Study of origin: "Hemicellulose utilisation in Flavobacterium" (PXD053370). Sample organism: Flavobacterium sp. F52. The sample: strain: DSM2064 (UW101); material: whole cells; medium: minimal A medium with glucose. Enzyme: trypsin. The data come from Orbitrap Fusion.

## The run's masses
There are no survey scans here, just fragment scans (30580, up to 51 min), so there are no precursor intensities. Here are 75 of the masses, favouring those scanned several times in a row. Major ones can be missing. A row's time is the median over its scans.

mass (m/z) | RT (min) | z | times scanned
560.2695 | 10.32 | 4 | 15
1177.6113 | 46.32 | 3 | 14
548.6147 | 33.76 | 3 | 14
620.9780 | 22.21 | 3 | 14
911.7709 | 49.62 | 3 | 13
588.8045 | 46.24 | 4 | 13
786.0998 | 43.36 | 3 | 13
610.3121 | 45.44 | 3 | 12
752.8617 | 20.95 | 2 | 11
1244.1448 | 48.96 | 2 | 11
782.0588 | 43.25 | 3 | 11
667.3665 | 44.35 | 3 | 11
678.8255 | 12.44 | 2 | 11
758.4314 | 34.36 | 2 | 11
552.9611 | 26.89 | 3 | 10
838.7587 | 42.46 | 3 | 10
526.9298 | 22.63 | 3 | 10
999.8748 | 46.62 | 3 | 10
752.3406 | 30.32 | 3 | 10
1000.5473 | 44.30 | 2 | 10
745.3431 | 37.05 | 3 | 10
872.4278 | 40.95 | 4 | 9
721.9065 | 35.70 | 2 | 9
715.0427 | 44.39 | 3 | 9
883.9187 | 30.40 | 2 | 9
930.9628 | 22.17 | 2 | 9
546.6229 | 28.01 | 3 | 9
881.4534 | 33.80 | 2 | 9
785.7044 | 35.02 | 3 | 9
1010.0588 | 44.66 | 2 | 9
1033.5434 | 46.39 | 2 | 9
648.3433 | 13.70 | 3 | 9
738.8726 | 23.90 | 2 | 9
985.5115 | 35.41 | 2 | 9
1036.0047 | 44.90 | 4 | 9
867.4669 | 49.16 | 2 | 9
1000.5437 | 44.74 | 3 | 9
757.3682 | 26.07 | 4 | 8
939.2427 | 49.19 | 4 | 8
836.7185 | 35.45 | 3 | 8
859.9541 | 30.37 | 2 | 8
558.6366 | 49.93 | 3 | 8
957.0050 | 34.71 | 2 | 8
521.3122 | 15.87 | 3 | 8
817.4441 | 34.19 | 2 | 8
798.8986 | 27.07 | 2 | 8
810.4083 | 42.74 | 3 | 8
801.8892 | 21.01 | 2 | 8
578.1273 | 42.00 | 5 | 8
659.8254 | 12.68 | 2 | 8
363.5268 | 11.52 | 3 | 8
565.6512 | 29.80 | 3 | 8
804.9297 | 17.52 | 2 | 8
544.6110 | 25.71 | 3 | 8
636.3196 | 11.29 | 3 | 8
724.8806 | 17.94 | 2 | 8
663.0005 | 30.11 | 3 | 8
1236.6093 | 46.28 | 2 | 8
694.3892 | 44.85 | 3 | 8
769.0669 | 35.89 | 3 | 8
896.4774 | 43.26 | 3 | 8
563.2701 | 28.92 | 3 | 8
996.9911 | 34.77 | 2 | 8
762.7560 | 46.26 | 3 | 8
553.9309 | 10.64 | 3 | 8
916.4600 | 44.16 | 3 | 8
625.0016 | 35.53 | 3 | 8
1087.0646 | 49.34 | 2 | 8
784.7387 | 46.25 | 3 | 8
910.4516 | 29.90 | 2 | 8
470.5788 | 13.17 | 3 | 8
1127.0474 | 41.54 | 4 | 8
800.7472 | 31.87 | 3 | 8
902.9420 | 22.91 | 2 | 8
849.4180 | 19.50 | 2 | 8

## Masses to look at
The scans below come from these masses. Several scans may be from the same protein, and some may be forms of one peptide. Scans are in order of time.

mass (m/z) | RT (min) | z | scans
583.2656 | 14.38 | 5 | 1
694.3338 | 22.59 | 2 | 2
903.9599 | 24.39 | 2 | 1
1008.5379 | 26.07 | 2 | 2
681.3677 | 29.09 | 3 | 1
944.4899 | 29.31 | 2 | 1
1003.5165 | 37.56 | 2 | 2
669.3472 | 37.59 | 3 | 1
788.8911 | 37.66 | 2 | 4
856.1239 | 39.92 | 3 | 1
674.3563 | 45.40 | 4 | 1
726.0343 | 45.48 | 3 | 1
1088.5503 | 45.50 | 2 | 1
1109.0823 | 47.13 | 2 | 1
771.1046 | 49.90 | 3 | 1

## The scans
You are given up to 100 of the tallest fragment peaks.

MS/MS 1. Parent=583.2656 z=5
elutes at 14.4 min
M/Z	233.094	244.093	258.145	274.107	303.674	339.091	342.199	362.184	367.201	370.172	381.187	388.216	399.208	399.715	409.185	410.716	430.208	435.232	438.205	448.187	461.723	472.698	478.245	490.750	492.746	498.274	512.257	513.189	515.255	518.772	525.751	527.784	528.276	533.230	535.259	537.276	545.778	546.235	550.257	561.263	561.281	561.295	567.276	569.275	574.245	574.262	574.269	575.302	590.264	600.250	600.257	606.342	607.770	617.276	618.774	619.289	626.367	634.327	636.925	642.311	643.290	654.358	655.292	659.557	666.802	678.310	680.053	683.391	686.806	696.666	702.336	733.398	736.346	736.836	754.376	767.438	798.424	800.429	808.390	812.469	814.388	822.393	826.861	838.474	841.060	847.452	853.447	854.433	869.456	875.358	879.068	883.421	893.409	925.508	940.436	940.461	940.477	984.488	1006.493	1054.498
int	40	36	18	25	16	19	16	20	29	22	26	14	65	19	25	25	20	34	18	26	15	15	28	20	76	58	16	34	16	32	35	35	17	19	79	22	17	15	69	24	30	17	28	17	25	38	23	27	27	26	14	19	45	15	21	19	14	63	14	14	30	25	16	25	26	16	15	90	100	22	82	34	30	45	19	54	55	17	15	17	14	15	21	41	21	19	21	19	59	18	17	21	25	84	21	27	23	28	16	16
Explained peaks: no assignments
Peptide candidates: not identified

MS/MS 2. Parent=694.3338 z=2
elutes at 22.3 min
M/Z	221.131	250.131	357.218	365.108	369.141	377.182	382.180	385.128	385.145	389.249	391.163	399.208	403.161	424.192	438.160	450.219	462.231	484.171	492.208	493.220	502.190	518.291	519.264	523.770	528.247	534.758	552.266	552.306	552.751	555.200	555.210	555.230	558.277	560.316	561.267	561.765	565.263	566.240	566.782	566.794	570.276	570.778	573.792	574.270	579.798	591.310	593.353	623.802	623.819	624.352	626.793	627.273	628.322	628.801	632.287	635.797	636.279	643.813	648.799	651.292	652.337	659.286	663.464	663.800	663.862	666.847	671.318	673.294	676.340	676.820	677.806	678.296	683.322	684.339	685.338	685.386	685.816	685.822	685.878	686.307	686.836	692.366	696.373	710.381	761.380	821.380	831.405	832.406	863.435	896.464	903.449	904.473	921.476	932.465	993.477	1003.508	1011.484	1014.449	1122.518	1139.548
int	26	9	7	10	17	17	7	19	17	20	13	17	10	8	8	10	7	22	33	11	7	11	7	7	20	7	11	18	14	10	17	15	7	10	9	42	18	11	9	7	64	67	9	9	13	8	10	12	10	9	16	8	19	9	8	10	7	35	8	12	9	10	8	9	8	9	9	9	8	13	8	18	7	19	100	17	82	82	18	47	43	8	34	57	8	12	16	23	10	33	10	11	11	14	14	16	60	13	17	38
Explained peaks: {"y3 +NKK": 389.249, "y4 +Y": 552.306, "y6 +SA": 710.381, "y7 +W": 896.464, "y8 +D": 1011.484, "y9 +Q": 1139.548, "y9++": 570.276, "y10++ +F": 643.813, "b3 +TFQ": 377.182, "b4 +D": 492.208, "b5 +W": 678.296, "y6-H2O": 692.366, "y8-H2O": 993.477, "y9-NH3": 1122.518, "y9-H2O++": 561.267, "y9-NH3++": 561.765, "a2": 221.131, "p-H2O++": 685.338, "p-NH3++": 685.822, "internal FQD": 391.163, "y9++ iso1": 570.778}
Peptide candidates:
- TFQDWSAYNKK (confident, 99%)

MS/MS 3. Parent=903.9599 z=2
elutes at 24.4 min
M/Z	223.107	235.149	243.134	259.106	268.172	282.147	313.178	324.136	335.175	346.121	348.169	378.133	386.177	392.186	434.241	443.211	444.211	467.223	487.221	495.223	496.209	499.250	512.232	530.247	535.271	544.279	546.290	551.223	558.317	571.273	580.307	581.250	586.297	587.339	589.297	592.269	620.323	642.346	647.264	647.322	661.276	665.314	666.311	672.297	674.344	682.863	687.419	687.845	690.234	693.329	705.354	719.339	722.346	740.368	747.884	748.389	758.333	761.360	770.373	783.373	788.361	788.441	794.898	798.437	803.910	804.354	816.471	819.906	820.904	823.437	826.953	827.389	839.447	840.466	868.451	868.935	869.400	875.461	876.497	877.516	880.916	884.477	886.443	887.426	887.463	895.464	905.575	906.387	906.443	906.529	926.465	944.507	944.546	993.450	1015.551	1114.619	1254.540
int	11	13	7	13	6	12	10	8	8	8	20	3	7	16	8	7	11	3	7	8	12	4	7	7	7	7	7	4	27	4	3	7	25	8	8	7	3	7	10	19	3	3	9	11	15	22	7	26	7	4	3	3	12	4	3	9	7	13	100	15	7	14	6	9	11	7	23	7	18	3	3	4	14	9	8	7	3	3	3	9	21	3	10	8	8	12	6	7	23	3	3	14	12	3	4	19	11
Explained peaks: {"y6": 687.419, "y8 +EQ": 944.507, "y9 +A": 1015.551, "y10 +V": 1114.619, "y12++ +SY": 682.863, "y15++ +LEE": 868.451, "b4": 443.211, "b5 +S": 530.247, "y7-NH3": 798.437, "y12-NH3++": 674.344, "b5-H2O": 512.232, "p-NH3++": 895.464}
Peptide candidates:
- ALEESYVAEQKAELAR (probable, 90%)

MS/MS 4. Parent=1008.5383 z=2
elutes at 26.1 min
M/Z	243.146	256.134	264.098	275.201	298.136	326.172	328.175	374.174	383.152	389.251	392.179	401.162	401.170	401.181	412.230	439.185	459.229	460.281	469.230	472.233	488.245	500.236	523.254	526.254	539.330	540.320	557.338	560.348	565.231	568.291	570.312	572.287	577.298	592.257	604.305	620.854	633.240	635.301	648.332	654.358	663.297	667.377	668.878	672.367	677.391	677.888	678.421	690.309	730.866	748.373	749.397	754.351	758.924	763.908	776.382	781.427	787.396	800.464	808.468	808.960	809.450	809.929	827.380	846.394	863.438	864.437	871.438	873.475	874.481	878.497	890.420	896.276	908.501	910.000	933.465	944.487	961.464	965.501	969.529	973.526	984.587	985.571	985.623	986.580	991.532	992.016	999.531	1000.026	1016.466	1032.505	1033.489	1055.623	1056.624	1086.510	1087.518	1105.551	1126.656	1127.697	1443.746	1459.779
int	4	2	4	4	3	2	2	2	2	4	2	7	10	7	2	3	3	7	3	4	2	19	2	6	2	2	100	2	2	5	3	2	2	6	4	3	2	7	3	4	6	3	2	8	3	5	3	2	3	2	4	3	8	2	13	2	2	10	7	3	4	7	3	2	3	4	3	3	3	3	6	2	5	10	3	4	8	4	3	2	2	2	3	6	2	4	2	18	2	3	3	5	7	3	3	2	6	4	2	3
Explained peaks: {"y3 +NKK": 389.251, "y4 +A": 460.281, "y5 +P": 557.338, "y6 +D": 672.367, "y7 +K": 800.464, "y9 +AL": 984.587, "y10 +A": 1055.623, "y11 +A": 1126.656, "y12++ +N": 620.854, "y13++ +L": 677.391, "y14++ +Y": 758.924, "y15++ +V": 808.468, "y17++ +AE": 908.501, "b4": 401.170, "b5 +V": 500.236, "b6 +Y": 663.297, "b7 +L": 776.382, "b8 +N": 890.420, "b9 +A": 961.464, "b10 +A": 1032.505, "b17++": 871.438, "y5-NH3": 540.320, "y6-H2O": 654.358, "y13-NH3++": 668.878, "b4-H2O": 383.152, "b11-NH3": 1086.510, "a6": 635.301, "a9": 933.465, "p-H2O++": 999.531, "p-NH3++": 1000.026, "internal NK": 243.146, "internal EVY": 392.179, "b11-NH3 iso1": 1087.518}
Peptide candidates:
- AEAEVYLNAAALKDPANKK (confident, 99%)
From: ATP-dependent zinc metalloprotease FtsH (ftsH_1, A0AAC9GHK0, Flavobacterium anhuiense)

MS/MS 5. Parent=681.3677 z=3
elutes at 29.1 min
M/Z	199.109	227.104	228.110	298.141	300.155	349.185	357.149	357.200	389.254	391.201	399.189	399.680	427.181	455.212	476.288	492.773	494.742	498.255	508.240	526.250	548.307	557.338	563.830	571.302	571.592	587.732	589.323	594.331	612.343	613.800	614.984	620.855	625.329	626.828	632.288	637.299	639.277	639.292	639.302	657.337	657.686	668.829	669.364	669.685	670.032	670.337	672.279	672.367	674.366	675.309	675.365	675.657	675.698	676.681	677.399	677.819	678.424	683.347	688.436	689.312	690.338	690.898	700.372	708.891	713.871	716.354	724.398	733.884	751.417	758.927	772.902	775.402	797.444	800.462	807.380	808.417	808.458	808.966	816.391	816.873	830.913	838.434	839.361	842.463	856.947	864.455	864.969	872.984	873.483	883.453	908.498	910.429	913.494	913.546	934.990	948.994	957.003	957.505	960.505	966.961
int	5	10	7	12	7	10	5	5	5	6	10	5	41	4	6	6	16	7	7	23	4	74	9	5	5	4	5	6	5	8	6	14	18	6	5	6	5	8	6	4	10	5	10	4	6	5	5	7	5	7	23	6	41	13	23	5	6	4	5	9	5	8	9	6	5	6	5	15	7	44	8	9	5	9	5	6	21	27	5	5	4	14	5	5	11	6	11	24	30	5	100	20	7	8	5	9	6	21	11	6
Compared with scan 4, the neutral mass is about 26.02 Da heavier. Shared peaks include that scan's y5, y6, y7, y12++, y13++, y14++, y15++ and y17++. Shifted by that mass: that scan's b4 to 427.181, b5 to 526.250, b6 to 689.312.
Explained peaks: {"y3 +NKK": 389.254, "y5 +PA": 557.338, "y6 +D": 672.367, "y7 +K": 800.462, "y8 +L": 913.546, "y11++ +AAA": 563.830, "y12++ +N": 620.855, "y13++ +L": 677.399, "y14++ +Y": 758.927, "y15++ +V": 808.458, "y16++ +E": 872.984, "y17++ +A": 908.498, "b2 +(+26)-AE": 227.104, "b3 +A": 298.141, "b4 +E": 427.181, "b5 +V": 526.250, "b6 +Y": 689.312, "y12-NH3++": 612.343, "b5-H2O": 508.240, "a2": 199.109, "a4": 399.189, "a5": 498.255, "p-H2O+++": 675.365, "p-NH3+++": 675.698, "internal AEV": 300.155, "internal YLN": 391.201, "y15++ iso1": 808.966, "y16++ iso1": 873.483}
Peptide candidates:
- (+26)-AEAEVYLNAAALKDPANKK (probable, 85%)
From: ATP-dependent zinc metalloprotease FtsH (ftsH_1, A0AAC9GHK0, Flavobacterium anhuiense)

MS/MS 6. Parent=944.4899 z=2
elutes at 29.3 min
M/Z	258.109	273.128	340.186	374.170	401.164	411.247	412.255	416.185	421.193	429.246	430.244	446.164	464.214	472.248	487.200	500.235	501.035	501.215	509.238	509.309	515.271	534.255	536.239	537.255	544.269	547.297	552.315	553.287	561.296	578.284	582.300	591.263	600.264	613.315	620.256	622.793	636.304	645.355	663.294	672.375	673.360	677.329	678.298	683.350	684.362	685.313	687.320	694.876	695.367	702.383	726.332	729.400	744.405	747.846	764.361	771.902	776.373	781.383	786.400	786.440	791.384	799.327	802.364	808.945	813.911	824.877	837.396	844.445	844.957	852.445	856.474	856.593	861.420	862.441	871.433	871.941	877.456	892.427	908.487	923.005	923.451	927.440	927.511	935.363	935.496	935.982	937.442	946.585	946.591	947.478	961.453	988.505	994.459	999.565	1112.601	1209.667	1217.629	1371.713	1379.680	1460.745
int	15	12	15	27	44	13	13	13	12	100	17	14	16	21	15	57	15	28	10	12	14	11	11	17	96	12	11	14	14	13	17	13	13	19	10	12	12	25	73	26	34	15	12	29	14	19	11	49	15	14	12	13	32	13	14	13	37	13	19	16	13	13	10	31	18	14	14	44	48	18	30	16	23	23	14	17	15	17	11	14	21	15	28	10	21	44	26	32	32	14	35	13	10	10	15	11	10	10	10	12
Compared with scan 4, this peptide measures about 128.10 Da lighter. Shared peaks include scan 4's b4, b5, b6, b7, b9 and b17++. Shifted by that mass: that scan's y5 to 429.246 (y4 here), y6 to 544.269 (y5 here), y7 to 672.375 (y6 here), y9 to 856.474 (y8 here), y10 to 927.511 (y9 here).
Explained peaks: {"y4": 429.246, "y5 +D": 544.269, "y6 +K": 672.375, "y8 +AL": 856.474, "y9 +A": 927.511, "y11 +NA": 1112.601, "y13++ +YL": 694.876, "y14++ +V": 744.405, "y15++ +E": 808.945, "y16++ +A": 844.445, "b4": 401.164, "b5 +V": 500.235, "b6 +Y": 663.294, "b7 +L": 776.373, "b9 +NA": 961.453, "b17++": 871.433, "y13-NH3": 1371.713, "b17-H2O++": 862.441, "p-H2O++": 935.496, "p-NH3++": 935.982, "b17++ iso1": 871.941}
Peptide candidates:
- AEAEVYLNAAALKDPANK (confident, 99%)
From: ATP-dependent zinc metalloprotease FtsH (ftsH_1, A0AAC9GHK0, Flavobacterium anhuiense)

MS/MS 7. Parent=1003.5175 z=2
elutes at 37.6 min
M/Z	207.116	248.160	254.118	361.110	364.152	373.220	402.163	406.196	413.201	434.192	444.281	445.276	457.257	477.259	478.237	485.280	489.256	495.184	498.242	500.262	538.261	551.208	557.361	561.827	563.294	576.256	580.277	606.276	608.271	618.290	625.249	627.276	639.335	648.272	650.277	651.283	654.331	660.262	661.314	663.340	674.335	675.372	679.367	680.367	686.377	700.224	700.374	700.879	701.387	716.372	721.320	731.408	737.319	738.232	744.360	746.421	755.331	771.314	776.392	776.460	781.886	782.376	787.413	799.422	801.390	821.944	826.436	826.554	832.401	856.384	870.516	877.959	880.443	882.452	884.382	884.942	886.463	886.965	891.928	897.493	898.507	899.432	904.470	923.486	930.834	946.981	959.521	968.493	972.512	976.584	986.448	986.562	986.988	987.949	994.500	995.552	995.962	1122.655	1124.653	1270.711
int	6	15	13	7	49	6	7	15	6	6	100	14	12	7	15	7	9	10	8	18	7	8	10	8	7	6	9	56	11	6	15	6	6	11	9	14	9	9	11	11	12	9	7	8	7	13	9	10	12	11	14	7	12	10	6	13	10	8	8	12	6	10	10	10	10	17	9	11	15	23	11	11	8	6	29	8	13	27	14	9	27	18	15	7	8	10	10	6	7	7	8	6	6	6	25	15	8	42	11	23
Explained peaks: {"y2 +TK": 248.160, "y4 +PV": 444.281, "y5 +L": 557.361, "y8 +PNE": 897.493, "y10 +PK": 1122.655, "y10++": 561.827, "y12++ +MF": 700.879, "y14++ +IE": 821.944, "y15++ +E": 886.463, "b3 +AYE": 364.152, "b5 +IE": 606.276, "b6 +M": 737.319, "b7 +F": 884.382, "b13++": 781.886, "y15-NH3++": 877.959, "a2": 207.116, "a7": 856.384, "p-H2O++": 994.500, "internal FPK": 373.220, "internal YEI": 406.196, "y12++ iso1": 701.387, "y15++ iso1": 886.965}
Peptide candidates:
- AYEIEMFPKPNELPVTK (confident, 99%)

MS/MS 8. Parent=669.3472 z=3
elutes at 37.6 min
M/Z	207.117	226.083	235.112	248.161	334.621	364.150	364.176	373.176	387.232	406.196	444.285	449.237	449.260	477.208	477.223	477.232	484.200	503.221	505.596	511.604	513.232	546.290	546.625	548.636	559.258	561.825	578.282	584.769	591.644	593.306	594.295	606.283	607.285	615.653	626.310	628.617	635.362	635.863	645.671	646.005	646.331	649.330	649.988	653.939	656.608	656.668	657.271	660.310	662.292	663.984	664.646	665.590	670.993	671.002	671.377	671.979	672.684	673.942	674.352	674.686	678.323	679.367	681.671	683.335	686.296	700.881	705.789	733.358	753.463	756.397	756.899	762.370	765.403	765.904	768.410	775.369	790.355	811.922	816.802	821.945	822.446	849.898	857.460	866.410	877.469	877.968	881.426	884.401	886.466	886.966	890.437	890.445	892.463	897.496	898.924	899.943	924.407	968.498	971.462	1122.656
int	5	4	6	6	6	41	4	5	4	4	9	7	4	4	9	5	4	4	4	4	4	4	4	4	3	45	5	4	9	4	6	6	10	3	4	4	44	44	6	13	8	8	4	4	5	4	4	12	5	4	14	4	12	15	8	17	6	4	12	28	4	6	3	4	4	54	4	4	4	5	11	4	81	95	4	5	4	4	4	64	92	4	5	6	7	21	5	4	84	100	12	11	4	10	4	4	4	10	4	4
The same neutral mass as scan 7, at another charge and at about the same time. Shared peaks include that scan's y2, y4, y8, y10, y10++, y12++, y14++ and y15++.
Explained peaks: {"y2 +TK": 248.161, "y4 +PV": 444.285, "y8": 897.496, "y8++": 449.260, "y10 +PK": 1122.656, "y10++": 561.825, "y11++ +F": 635.362, "y12++ +M": 700.881, "y13++ +E": 765.403, "y14++ +I": 821.945, "y15++ +E": 886.466, "y16+++ +Y": 645.671, "b2 +AY": 235.112, "b3 +E": 364.150, "b4 +I": 477.232, "b5 +E": 606.283, "b7 +MF": 884.401, "y13-H2O++": 756.397, "y13-NH3++": 756.899, "y15-H2O++": 877.469, "y15-NH3++": 877.968, "a2": 207.117, "a4": 449.237, "a5": 578.282, "internal YEI": 406.196, "y11++ iso1": 635.863, "y16+++ iso1": 646.005, "y13++ iso1": 765.904, "y14++ iso1": 822.446, "y15++ iso1": 886.966}
Peptide candidates:
- AYEIEMFPKPNELPVTK (confident, 99%)

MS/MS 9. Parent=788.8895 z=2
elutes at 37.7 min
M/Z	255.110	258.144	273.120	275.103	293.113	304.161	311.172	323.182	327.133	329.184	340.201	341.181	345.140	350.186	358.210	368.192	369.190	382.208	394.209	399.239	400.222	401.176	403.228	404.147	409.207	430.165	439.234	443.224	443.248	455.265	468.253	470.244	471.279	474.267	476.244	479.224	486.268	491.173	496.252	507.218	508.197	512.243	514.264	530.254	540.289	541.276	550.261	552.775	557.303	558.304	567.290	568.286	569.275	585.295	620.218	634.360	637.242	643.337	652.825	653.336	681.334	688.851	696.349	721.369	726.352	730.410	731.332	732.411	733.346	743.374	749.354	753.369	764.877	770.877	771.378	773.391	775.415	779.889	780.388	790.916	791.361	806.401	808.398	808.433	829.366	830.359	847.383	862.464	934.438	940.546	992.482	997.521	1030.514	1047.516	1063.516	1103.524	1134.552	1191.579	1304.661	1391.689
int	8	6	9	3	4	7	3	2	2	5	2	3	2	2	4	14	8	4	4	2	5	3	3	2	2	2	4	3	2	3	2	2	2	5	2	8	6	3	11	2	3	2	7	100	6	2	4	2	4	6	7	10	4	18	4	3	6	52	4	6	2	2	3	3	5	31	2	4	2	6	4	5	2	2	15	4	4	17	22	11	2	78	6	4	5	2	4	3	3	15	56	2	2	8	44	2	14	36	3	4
Explained peaks: {"y2 +ER": 304.161, "y4 +PE": 530.254, "y5 +L": 643.337, "y6 +Y": 806.401, "y7 +W": 992.482, "y8 +A": 1063.516, "y9 +A": 1134.552, "y10 +G": 1191.579, "y11 +L": 1304.661, "y11++": 652.825, "y12 +S": 1391.689, "y12++": 696.349, "b3 +GQS": 273.120, "b5 +LG": 443.224, "b6 +A": 514.264, "b7 +A": 585.295, "b8 +W": 771.378, "b9 +Y": 934.438, "b10 +L": 1047.516, "y4-H2O": 512.243, "b3-H2O": 255.110, "b4-H2O": 368.192, "b6-H2O": 496.252, "b7-H2O": 567.290, "b8-H2O": 753.369, "a6": 486.268, "a7": 557.303, "p-H2O++": 779.889, "internal SLG": 258.144, "p-H2O++ iso1": 780.388}
Peptide candidates:
- GQSLGAAWYLPEER (confident, 99%)
From: ATP-dependent zinc metalloprotease FtsH (ftsH_1, A0AAC9GHK0, Flavobacterium anhuiense)

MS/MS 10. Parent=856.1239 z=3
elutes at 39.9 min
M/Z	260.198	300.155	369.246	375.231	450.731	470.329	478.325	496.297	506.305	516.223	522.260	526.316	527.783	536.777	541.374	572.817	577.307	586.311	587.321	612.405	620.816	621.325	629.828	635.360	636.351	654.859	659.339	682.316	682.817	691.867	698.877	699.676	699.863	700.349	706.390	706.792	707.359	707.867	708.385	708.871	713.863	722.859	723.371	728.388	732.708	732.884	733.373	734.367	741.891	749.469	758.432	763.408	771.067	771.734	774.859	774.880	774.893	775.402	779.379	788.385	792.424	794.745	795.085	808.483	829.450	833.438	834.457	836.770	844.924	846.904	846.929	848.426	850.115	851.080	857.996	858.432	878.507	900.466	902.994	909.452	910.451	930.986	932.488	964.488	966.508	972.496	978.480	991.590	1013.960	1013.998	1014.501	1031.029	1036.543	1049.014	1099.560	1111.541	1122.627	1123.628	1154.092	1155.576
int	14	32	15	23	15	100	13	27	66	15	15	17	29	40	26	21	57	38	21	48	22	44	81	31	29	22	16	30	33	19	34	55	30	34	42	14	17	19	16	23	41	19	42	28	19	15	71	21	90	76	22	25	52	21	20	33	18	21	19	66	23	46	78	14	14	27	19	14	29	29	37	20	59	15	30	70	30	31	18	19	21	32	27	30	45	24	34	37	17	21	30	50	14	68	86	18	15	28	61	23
Explained peaks: {"y2 +IK": 260.198, "y4 +PL": 470.329, "y5 +A": 541.374, "y6 +A": 612.405, "y7 +H": 749.469, "y7++": 375.231, "y8 +E": 878.507, "y9 +L": 991.590, "y9++": 496.297, "y10 +M": 1122.627, "y11++ +W": 654.859, "y17++": 930.986, "y18++ +A": 966.508, "y19++ +E": 1031.029, "y20++ +H": 1099.560, "y21+++ +I": 771.067, "y22+++ +A": 794.745, "b4": 369.246, "b5 +H": 506.305, "b6 +E": 635.360, "b7 +A": 706.390, "b8 +G": 763.408, "b9 +H": 900.466, "b9++": 450.731, "b11++ +AT": 536.777, "b12++ +V": 586.311, "b13++ +S": 629.828, "b14++ +W": 722.859, "b15++ +M": 788.385, "b16++ +L": 844.924, "b17++ +E": 909.452, "b20++ +HAA": 1049.014, "b22++ +PL": 1154.092, "b12-H2O++": 577.307, "b13-H2O++": 620.816, "b14-H2O++": 713.863, "b15-H2O++": 779.379, "p-H2O+++": 850.115, "y22+++ iso1": 795.085}
Peptide candidates:
- AIAIHEAGHATVSWMLEHAAPLIK (confident, 99%)
From: ATP-dependent zinc metalloprotease FtsH (ftsH_1, A0AAC9GHK0, Flavobacterium anhuiense)

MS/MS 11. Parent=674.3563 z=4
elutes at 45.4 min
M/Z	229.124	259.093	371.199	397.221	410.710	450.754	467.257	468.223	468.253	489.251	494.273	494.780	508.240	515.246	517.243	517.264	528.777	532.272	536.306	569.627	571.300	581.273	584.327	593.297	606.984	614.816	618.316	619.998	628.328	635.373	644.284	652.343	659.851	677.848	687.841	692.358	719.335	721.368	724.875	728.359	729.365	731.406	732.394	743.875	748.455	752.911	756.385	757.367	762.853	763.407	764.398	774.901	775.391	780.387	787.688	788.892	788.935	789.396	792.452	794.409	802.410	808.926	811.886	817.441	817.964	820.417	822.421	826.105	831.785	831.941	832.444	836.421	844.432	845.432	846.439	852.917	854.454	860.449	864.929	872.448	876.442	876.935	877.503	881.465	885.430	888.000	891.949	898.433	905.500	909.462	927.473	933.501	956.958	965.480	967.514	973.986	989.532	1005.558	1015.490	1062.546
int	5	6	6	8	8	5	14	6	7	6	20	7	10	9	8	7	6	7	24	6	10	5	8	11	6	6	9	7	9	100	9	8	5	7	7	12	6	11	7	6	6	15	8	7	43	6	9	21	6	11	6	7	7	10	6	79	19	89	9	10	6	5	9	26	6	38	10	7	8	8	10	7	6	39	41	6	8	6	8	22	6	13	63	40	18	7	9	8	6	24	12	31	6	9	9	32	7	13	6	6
Explained peaks: {"y4": 536.306, "y5 +V": 635.373, "y6 +I": 748.455, "y7 +E": 877.503, "y8 +Q": 1005.558, "y12++": 752.911, "y15++ +EGA": 881.465, "b5": 593.297, "b6 +V": 692.358, "b8 +AG": 820.417, "b8++": 410.710, "b9 +L": 933.501, "b9++": 467.257, "b10 +E": 1062.546, "b13++ +GAK": 659.851, "b15++ +EE": 788.892, "b16++ +I": 845.432, "b17++ +Q": 909.462, "b18++ +E": 973.986, "y8-H2O++": 494.273, "y15-H2O++": 872.448, "b8-H2O": 802.410, "b15-NH3++": 780.387, "b16-H2O++": 836.421, "b18-NH3++": 965.480, "a9": 905.500, "internal EE": 259.093, "b15++ iso1": 789.396}
Peptide candidates:
- TTFKDVAGLEGAKEEIQEIVEFLK (confident, 99%)
From: ATP-dependent zinc metalloprotease FtsH (ftsH_1, A0AAC9GHK0, Flavobacterium anhuiense)

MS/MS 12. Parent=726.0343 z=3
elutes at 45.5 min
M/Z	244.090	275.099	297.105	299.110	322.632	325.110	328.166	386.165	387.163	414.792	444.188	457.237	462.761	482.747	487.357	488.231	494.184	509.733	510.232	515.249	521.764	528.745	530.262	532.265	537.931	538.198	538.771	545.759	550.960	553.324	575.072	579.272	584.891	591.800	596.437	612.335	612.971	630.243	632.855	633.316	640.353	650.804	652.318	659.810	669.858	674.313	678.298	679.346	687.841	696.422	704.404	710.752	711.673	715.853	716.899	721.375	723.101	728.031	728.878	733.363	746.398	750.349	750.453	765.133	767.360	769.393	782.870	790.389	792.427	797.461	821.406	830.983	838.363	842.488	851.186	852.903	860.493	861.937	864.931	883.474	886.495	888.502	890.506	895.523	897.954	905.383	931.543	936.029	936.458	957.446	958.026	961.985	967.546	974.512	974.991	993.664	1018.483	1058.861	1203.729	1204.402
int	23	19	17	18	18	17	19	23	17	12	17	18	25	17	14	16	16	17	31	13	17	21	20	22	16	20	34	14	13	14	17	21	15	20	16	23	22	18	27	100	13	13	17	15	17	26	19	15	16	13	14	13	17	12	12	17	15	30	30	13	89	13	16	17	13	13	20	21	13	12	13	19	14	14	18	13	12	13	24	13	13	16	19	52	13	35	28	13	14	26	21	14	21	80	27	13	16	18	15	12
Explained peaks: {"y4": 532.265, "y5 +T": 633.316, "y6 +I": 746.398, "y8 +DI": 974.512, "b9": 905.383, "b10 +L": 1018.483, "y4-NH3": 515.249}
Peptide candidates:
- TLSGSDQTDLAIDIITDIER (probable, 90%)

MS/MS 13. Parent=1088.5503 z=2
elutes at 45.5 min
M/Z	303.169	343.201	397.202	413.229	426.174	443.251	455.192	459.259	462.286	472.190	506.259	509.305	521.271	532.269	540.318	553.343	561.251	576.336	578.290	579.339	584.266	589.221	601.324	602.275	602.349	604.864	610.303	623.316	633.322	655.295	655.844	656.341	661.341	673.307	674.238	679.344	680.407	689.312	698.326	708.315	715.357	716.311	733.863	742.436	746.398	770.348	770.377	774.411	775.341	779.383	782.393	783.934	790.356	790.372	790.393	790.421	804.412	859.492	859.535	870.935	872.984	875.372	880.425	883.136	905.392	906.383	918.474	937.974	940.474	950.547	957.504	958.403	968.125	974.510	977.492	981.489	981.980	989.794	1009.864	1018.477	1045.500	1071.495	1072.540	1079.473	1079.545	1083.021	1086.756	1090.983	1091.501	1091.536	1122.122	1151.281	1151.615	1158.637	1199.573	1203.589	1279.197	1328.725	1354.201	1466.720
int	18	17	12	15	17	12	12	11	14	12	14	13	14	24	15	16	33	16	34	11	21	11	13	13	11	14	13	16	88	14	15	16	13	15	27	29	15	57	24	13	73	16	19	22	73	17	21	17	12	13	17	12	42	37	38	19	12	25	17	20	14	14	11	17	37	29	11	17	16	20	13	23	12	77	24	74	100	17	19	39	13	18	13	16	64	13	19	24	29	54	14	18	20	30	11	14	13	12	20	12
The same neutral mass as scan 12, in a different charge state and at about the same time. Recurring here: that scan's b9, b10, y4, y5, y6 and y8.
Explained peaks: {"y4": 532.269, "y5 +T": 633.322, "y6 +I": 746.398, "y7 +I": 859.492, "y8 +D": 974.510, "y10 +AI": 1158.637, "y17++": 937.974, "y18++ +S": 981.489, "b6": 561.251, "b7 +Q": 689.312, "b8 +T": 790.356, "b9 +D": 905.392, "b10 +L": 1018.477, "y8-NH3": 957.504, "b11-H2O": 1071.495, "p-H2O++": 1079.545, "internal DIIT": 443.251}
Peptide candidates:
- TLSGSDQTDLAIDIITDIER (confident, 99%)

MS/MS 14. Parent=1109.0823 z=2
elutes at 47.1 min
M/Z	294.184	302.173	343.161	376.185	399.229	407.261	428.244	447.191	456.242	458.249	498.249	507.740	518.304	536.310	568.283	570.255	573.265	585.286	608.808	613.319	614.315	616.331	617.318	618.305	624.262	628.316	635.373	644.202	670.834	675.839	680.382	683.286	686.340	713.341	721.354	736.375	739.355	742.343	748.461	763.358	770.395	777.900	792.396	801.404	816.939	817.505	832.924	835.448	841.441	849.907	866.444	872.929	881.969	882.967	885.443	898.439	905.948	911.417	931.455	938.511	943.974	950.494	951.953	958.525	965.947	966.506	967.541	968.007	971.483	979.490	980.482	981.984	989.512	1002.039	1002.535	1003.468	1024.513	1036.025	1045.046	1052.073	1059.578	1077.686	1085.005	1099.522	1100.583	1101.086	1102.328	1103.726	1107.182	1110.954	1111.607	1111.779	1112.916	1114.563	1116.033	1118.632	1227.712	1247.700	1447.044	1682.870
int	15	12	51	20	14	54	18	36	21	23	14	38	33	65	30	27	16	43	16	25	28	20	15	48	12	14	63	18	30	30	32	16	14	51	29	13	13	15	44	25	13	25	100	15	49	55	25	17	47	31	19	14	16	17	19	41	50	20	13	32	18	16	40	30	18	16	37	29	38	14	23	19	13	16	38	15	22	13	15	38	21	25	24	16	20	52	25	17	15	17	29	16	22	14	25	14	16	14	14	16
Relative to scan 11, this peptide measures about 477.25 Da lighter. Recurring here: that scan's y4, y5 and y6. Shifted by that mass, divided by the ion's charge: scan 11's b8 to 343.161 (b4 here), b10 to 585.286 (b6 here), b17++ to 670.834 (b13++ here).
Explained peaks: {"y3 +FLK": 407.261, "y4 +E": 536.310, "y5 +V": 635.373, "y6 +I": 748.461, "y9 +IQE": 1118.632, "y10 +E": 1247.700, "y14++": 816.939, "y17++ +GLE": 966.506, "y18++ +A": 1002.039, "b4": 343.161, "b5 +L": 456.242, "b6 +E": 585.286, "b8 +GA": 713.341, "b9 +K": 841.441, "b11 +EE": 1099.522, "b13++ +IQ": 670.834, "b17++": 905.948, "b18++ +F": 979.490, "b19++ +L": 1036.025, "y4-H2O": 518.304, "b16-NH3++": 832.924, "p-NH3++": 1100.583, "internal VEF": 376.185, "p-NH3++ iso1": 1101.086}
Peptide candidates:
- DVAGLEGAKEEIQEIVEFLK (confident, 99%)
From: ATP-dependent zinc metalloprotease FtsH (ftsH_1, A0AAC9GHK0, Flavobacterium anhuiense)

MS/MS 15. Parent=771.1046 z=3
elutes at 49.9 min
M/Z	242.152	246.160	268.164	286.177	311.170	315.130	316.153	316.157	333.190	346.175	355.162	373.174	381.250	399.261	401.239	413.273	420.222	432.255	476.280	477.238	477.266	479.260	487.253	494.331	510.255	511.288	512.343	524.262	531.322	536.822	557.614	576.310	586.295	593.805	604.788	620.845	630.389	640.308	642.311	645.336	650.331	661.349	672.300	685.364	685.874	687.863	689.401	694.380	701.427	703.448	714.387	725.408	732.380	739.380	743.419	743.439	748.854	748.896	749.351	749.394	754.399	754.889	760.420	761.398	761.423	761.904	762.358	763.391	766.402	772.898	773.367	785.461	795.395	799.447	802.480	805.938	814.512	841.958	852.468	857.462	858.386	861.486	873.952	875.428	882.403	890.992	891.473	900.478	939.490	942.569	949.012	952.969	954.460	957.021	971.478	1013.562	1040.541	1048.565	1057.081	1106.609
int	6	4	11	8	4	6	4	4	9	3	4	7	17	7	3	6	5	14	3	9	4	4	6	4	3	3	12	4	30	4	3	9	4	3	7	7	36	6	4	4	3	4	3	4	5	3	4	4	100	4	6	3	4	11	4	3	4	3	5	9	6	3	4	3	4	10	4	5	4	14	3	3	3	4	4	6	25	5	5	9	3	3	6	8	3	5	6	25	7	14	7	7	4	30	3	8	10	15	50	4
Explained peaks: {"y3 +SAR": 333.190, "y4 +V": 432.255, "y5 +V": 531.322, "y6 +V": 630.389, "y7 +A": 701.427, "y8 +I": 814.512, "y9 +Q": 942.569, "y13++": 685.874, "y15++ +KV": 799.447, "y17++ +SD": 900.478, "y18++ +I": 957.021, "y19++ +I": 1013.562, "y20++ +S": 1057.081, "y21++ +V": 1106.609, "b3 +VVS": 286.177, "b4 +I": 399.261, "b5 +I": 512.343, "b12++": 620.845, "b13++ +E": 685.364, "b14++ +Q": 749.394, "b15++ +I": 805.938, "b17++ +AV": 890.992, "y3-NH3": 316.157, "y17-H2O++": 891.473, "y20-NH3++": 1048.565, "b3-H2O": 268.164, "b4-H2O": 381.250, "b5-H2O": 494.331, "internal QGE": 315.130, "internal SIIS": 401.239, "internal VSII": 413.273}
Peptide candidates:
- VVSIISDKVNQGEQIAVVVSAR (confident, 99%)

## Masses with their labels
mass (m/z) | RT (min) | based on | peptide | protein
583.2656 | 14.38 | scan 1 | unlabelled | -
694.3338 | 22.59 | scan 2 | TFQDWSAYNKK | -
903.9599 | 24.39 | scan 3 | ALEESYVAEQKAELAR | -
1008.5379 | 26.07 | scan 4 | AEAEVYLNAAALKDPANKK | ATP-dependent zinc metalloprotease FtsH (A0AAC9GHK0)
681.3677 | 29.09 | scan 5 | (+26)-AEAEVYLNAAALKDPANKK | ATP-dependent zinc metalloprotease FtsH (A0AAC9GHK0)
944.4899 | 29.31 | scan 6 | AEAEVYLNAAALKDPANK | ATP-dependent zinc metalloprotease FtsH (A0AAC9GHK0)
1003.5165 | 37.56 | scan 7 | AYEIEMFPKPNELPVTK | -
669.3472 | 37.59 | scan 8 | AYEIEMFPKPNELPVTK | -
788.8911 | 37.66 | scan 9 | GQSLGAAWYLPEER | ATP-dependent zinc metalloprotease FtsH (A0AAC9GHK0)
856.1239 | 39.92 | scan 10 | AIAIHEAGHATVSWMLEHAAPLIK | ATP-dependent zinc metalloprotease FtsH (A0AAC9GHK0)
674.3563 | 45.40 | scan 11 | TTFKDVAGLEGAKEEIQEIVEFLK | ATP-dependent zinc metalloprotease FtsH (A0AAC9GHK0)
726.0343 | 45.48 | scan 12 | TLSGSDQTDLAIDIITDIER | -
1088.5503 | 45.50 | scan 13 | TLSGSDQTDLAIDIITDIER | -
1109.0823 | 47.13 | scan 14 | DVAGLEGAKEEIQEIVEFLK | ATP-dependent zinc metalloprotease FtsH (A0AAC9GHK0)
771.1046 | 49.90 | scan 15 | VVSIISDKVNQGEQIAVVVSAR | -

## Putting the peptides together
- Scans 4, 5, 6, 9, 10, 11 and 14: 6 peptides of ATP-dependent zinc metalloprotease FtsH (ftsH_1, A0AAC9GHK0, Flavobacterium anhuiense). These scans cover residues 68-86, 189-212, 451-474 and 481-494 of its 641 residues.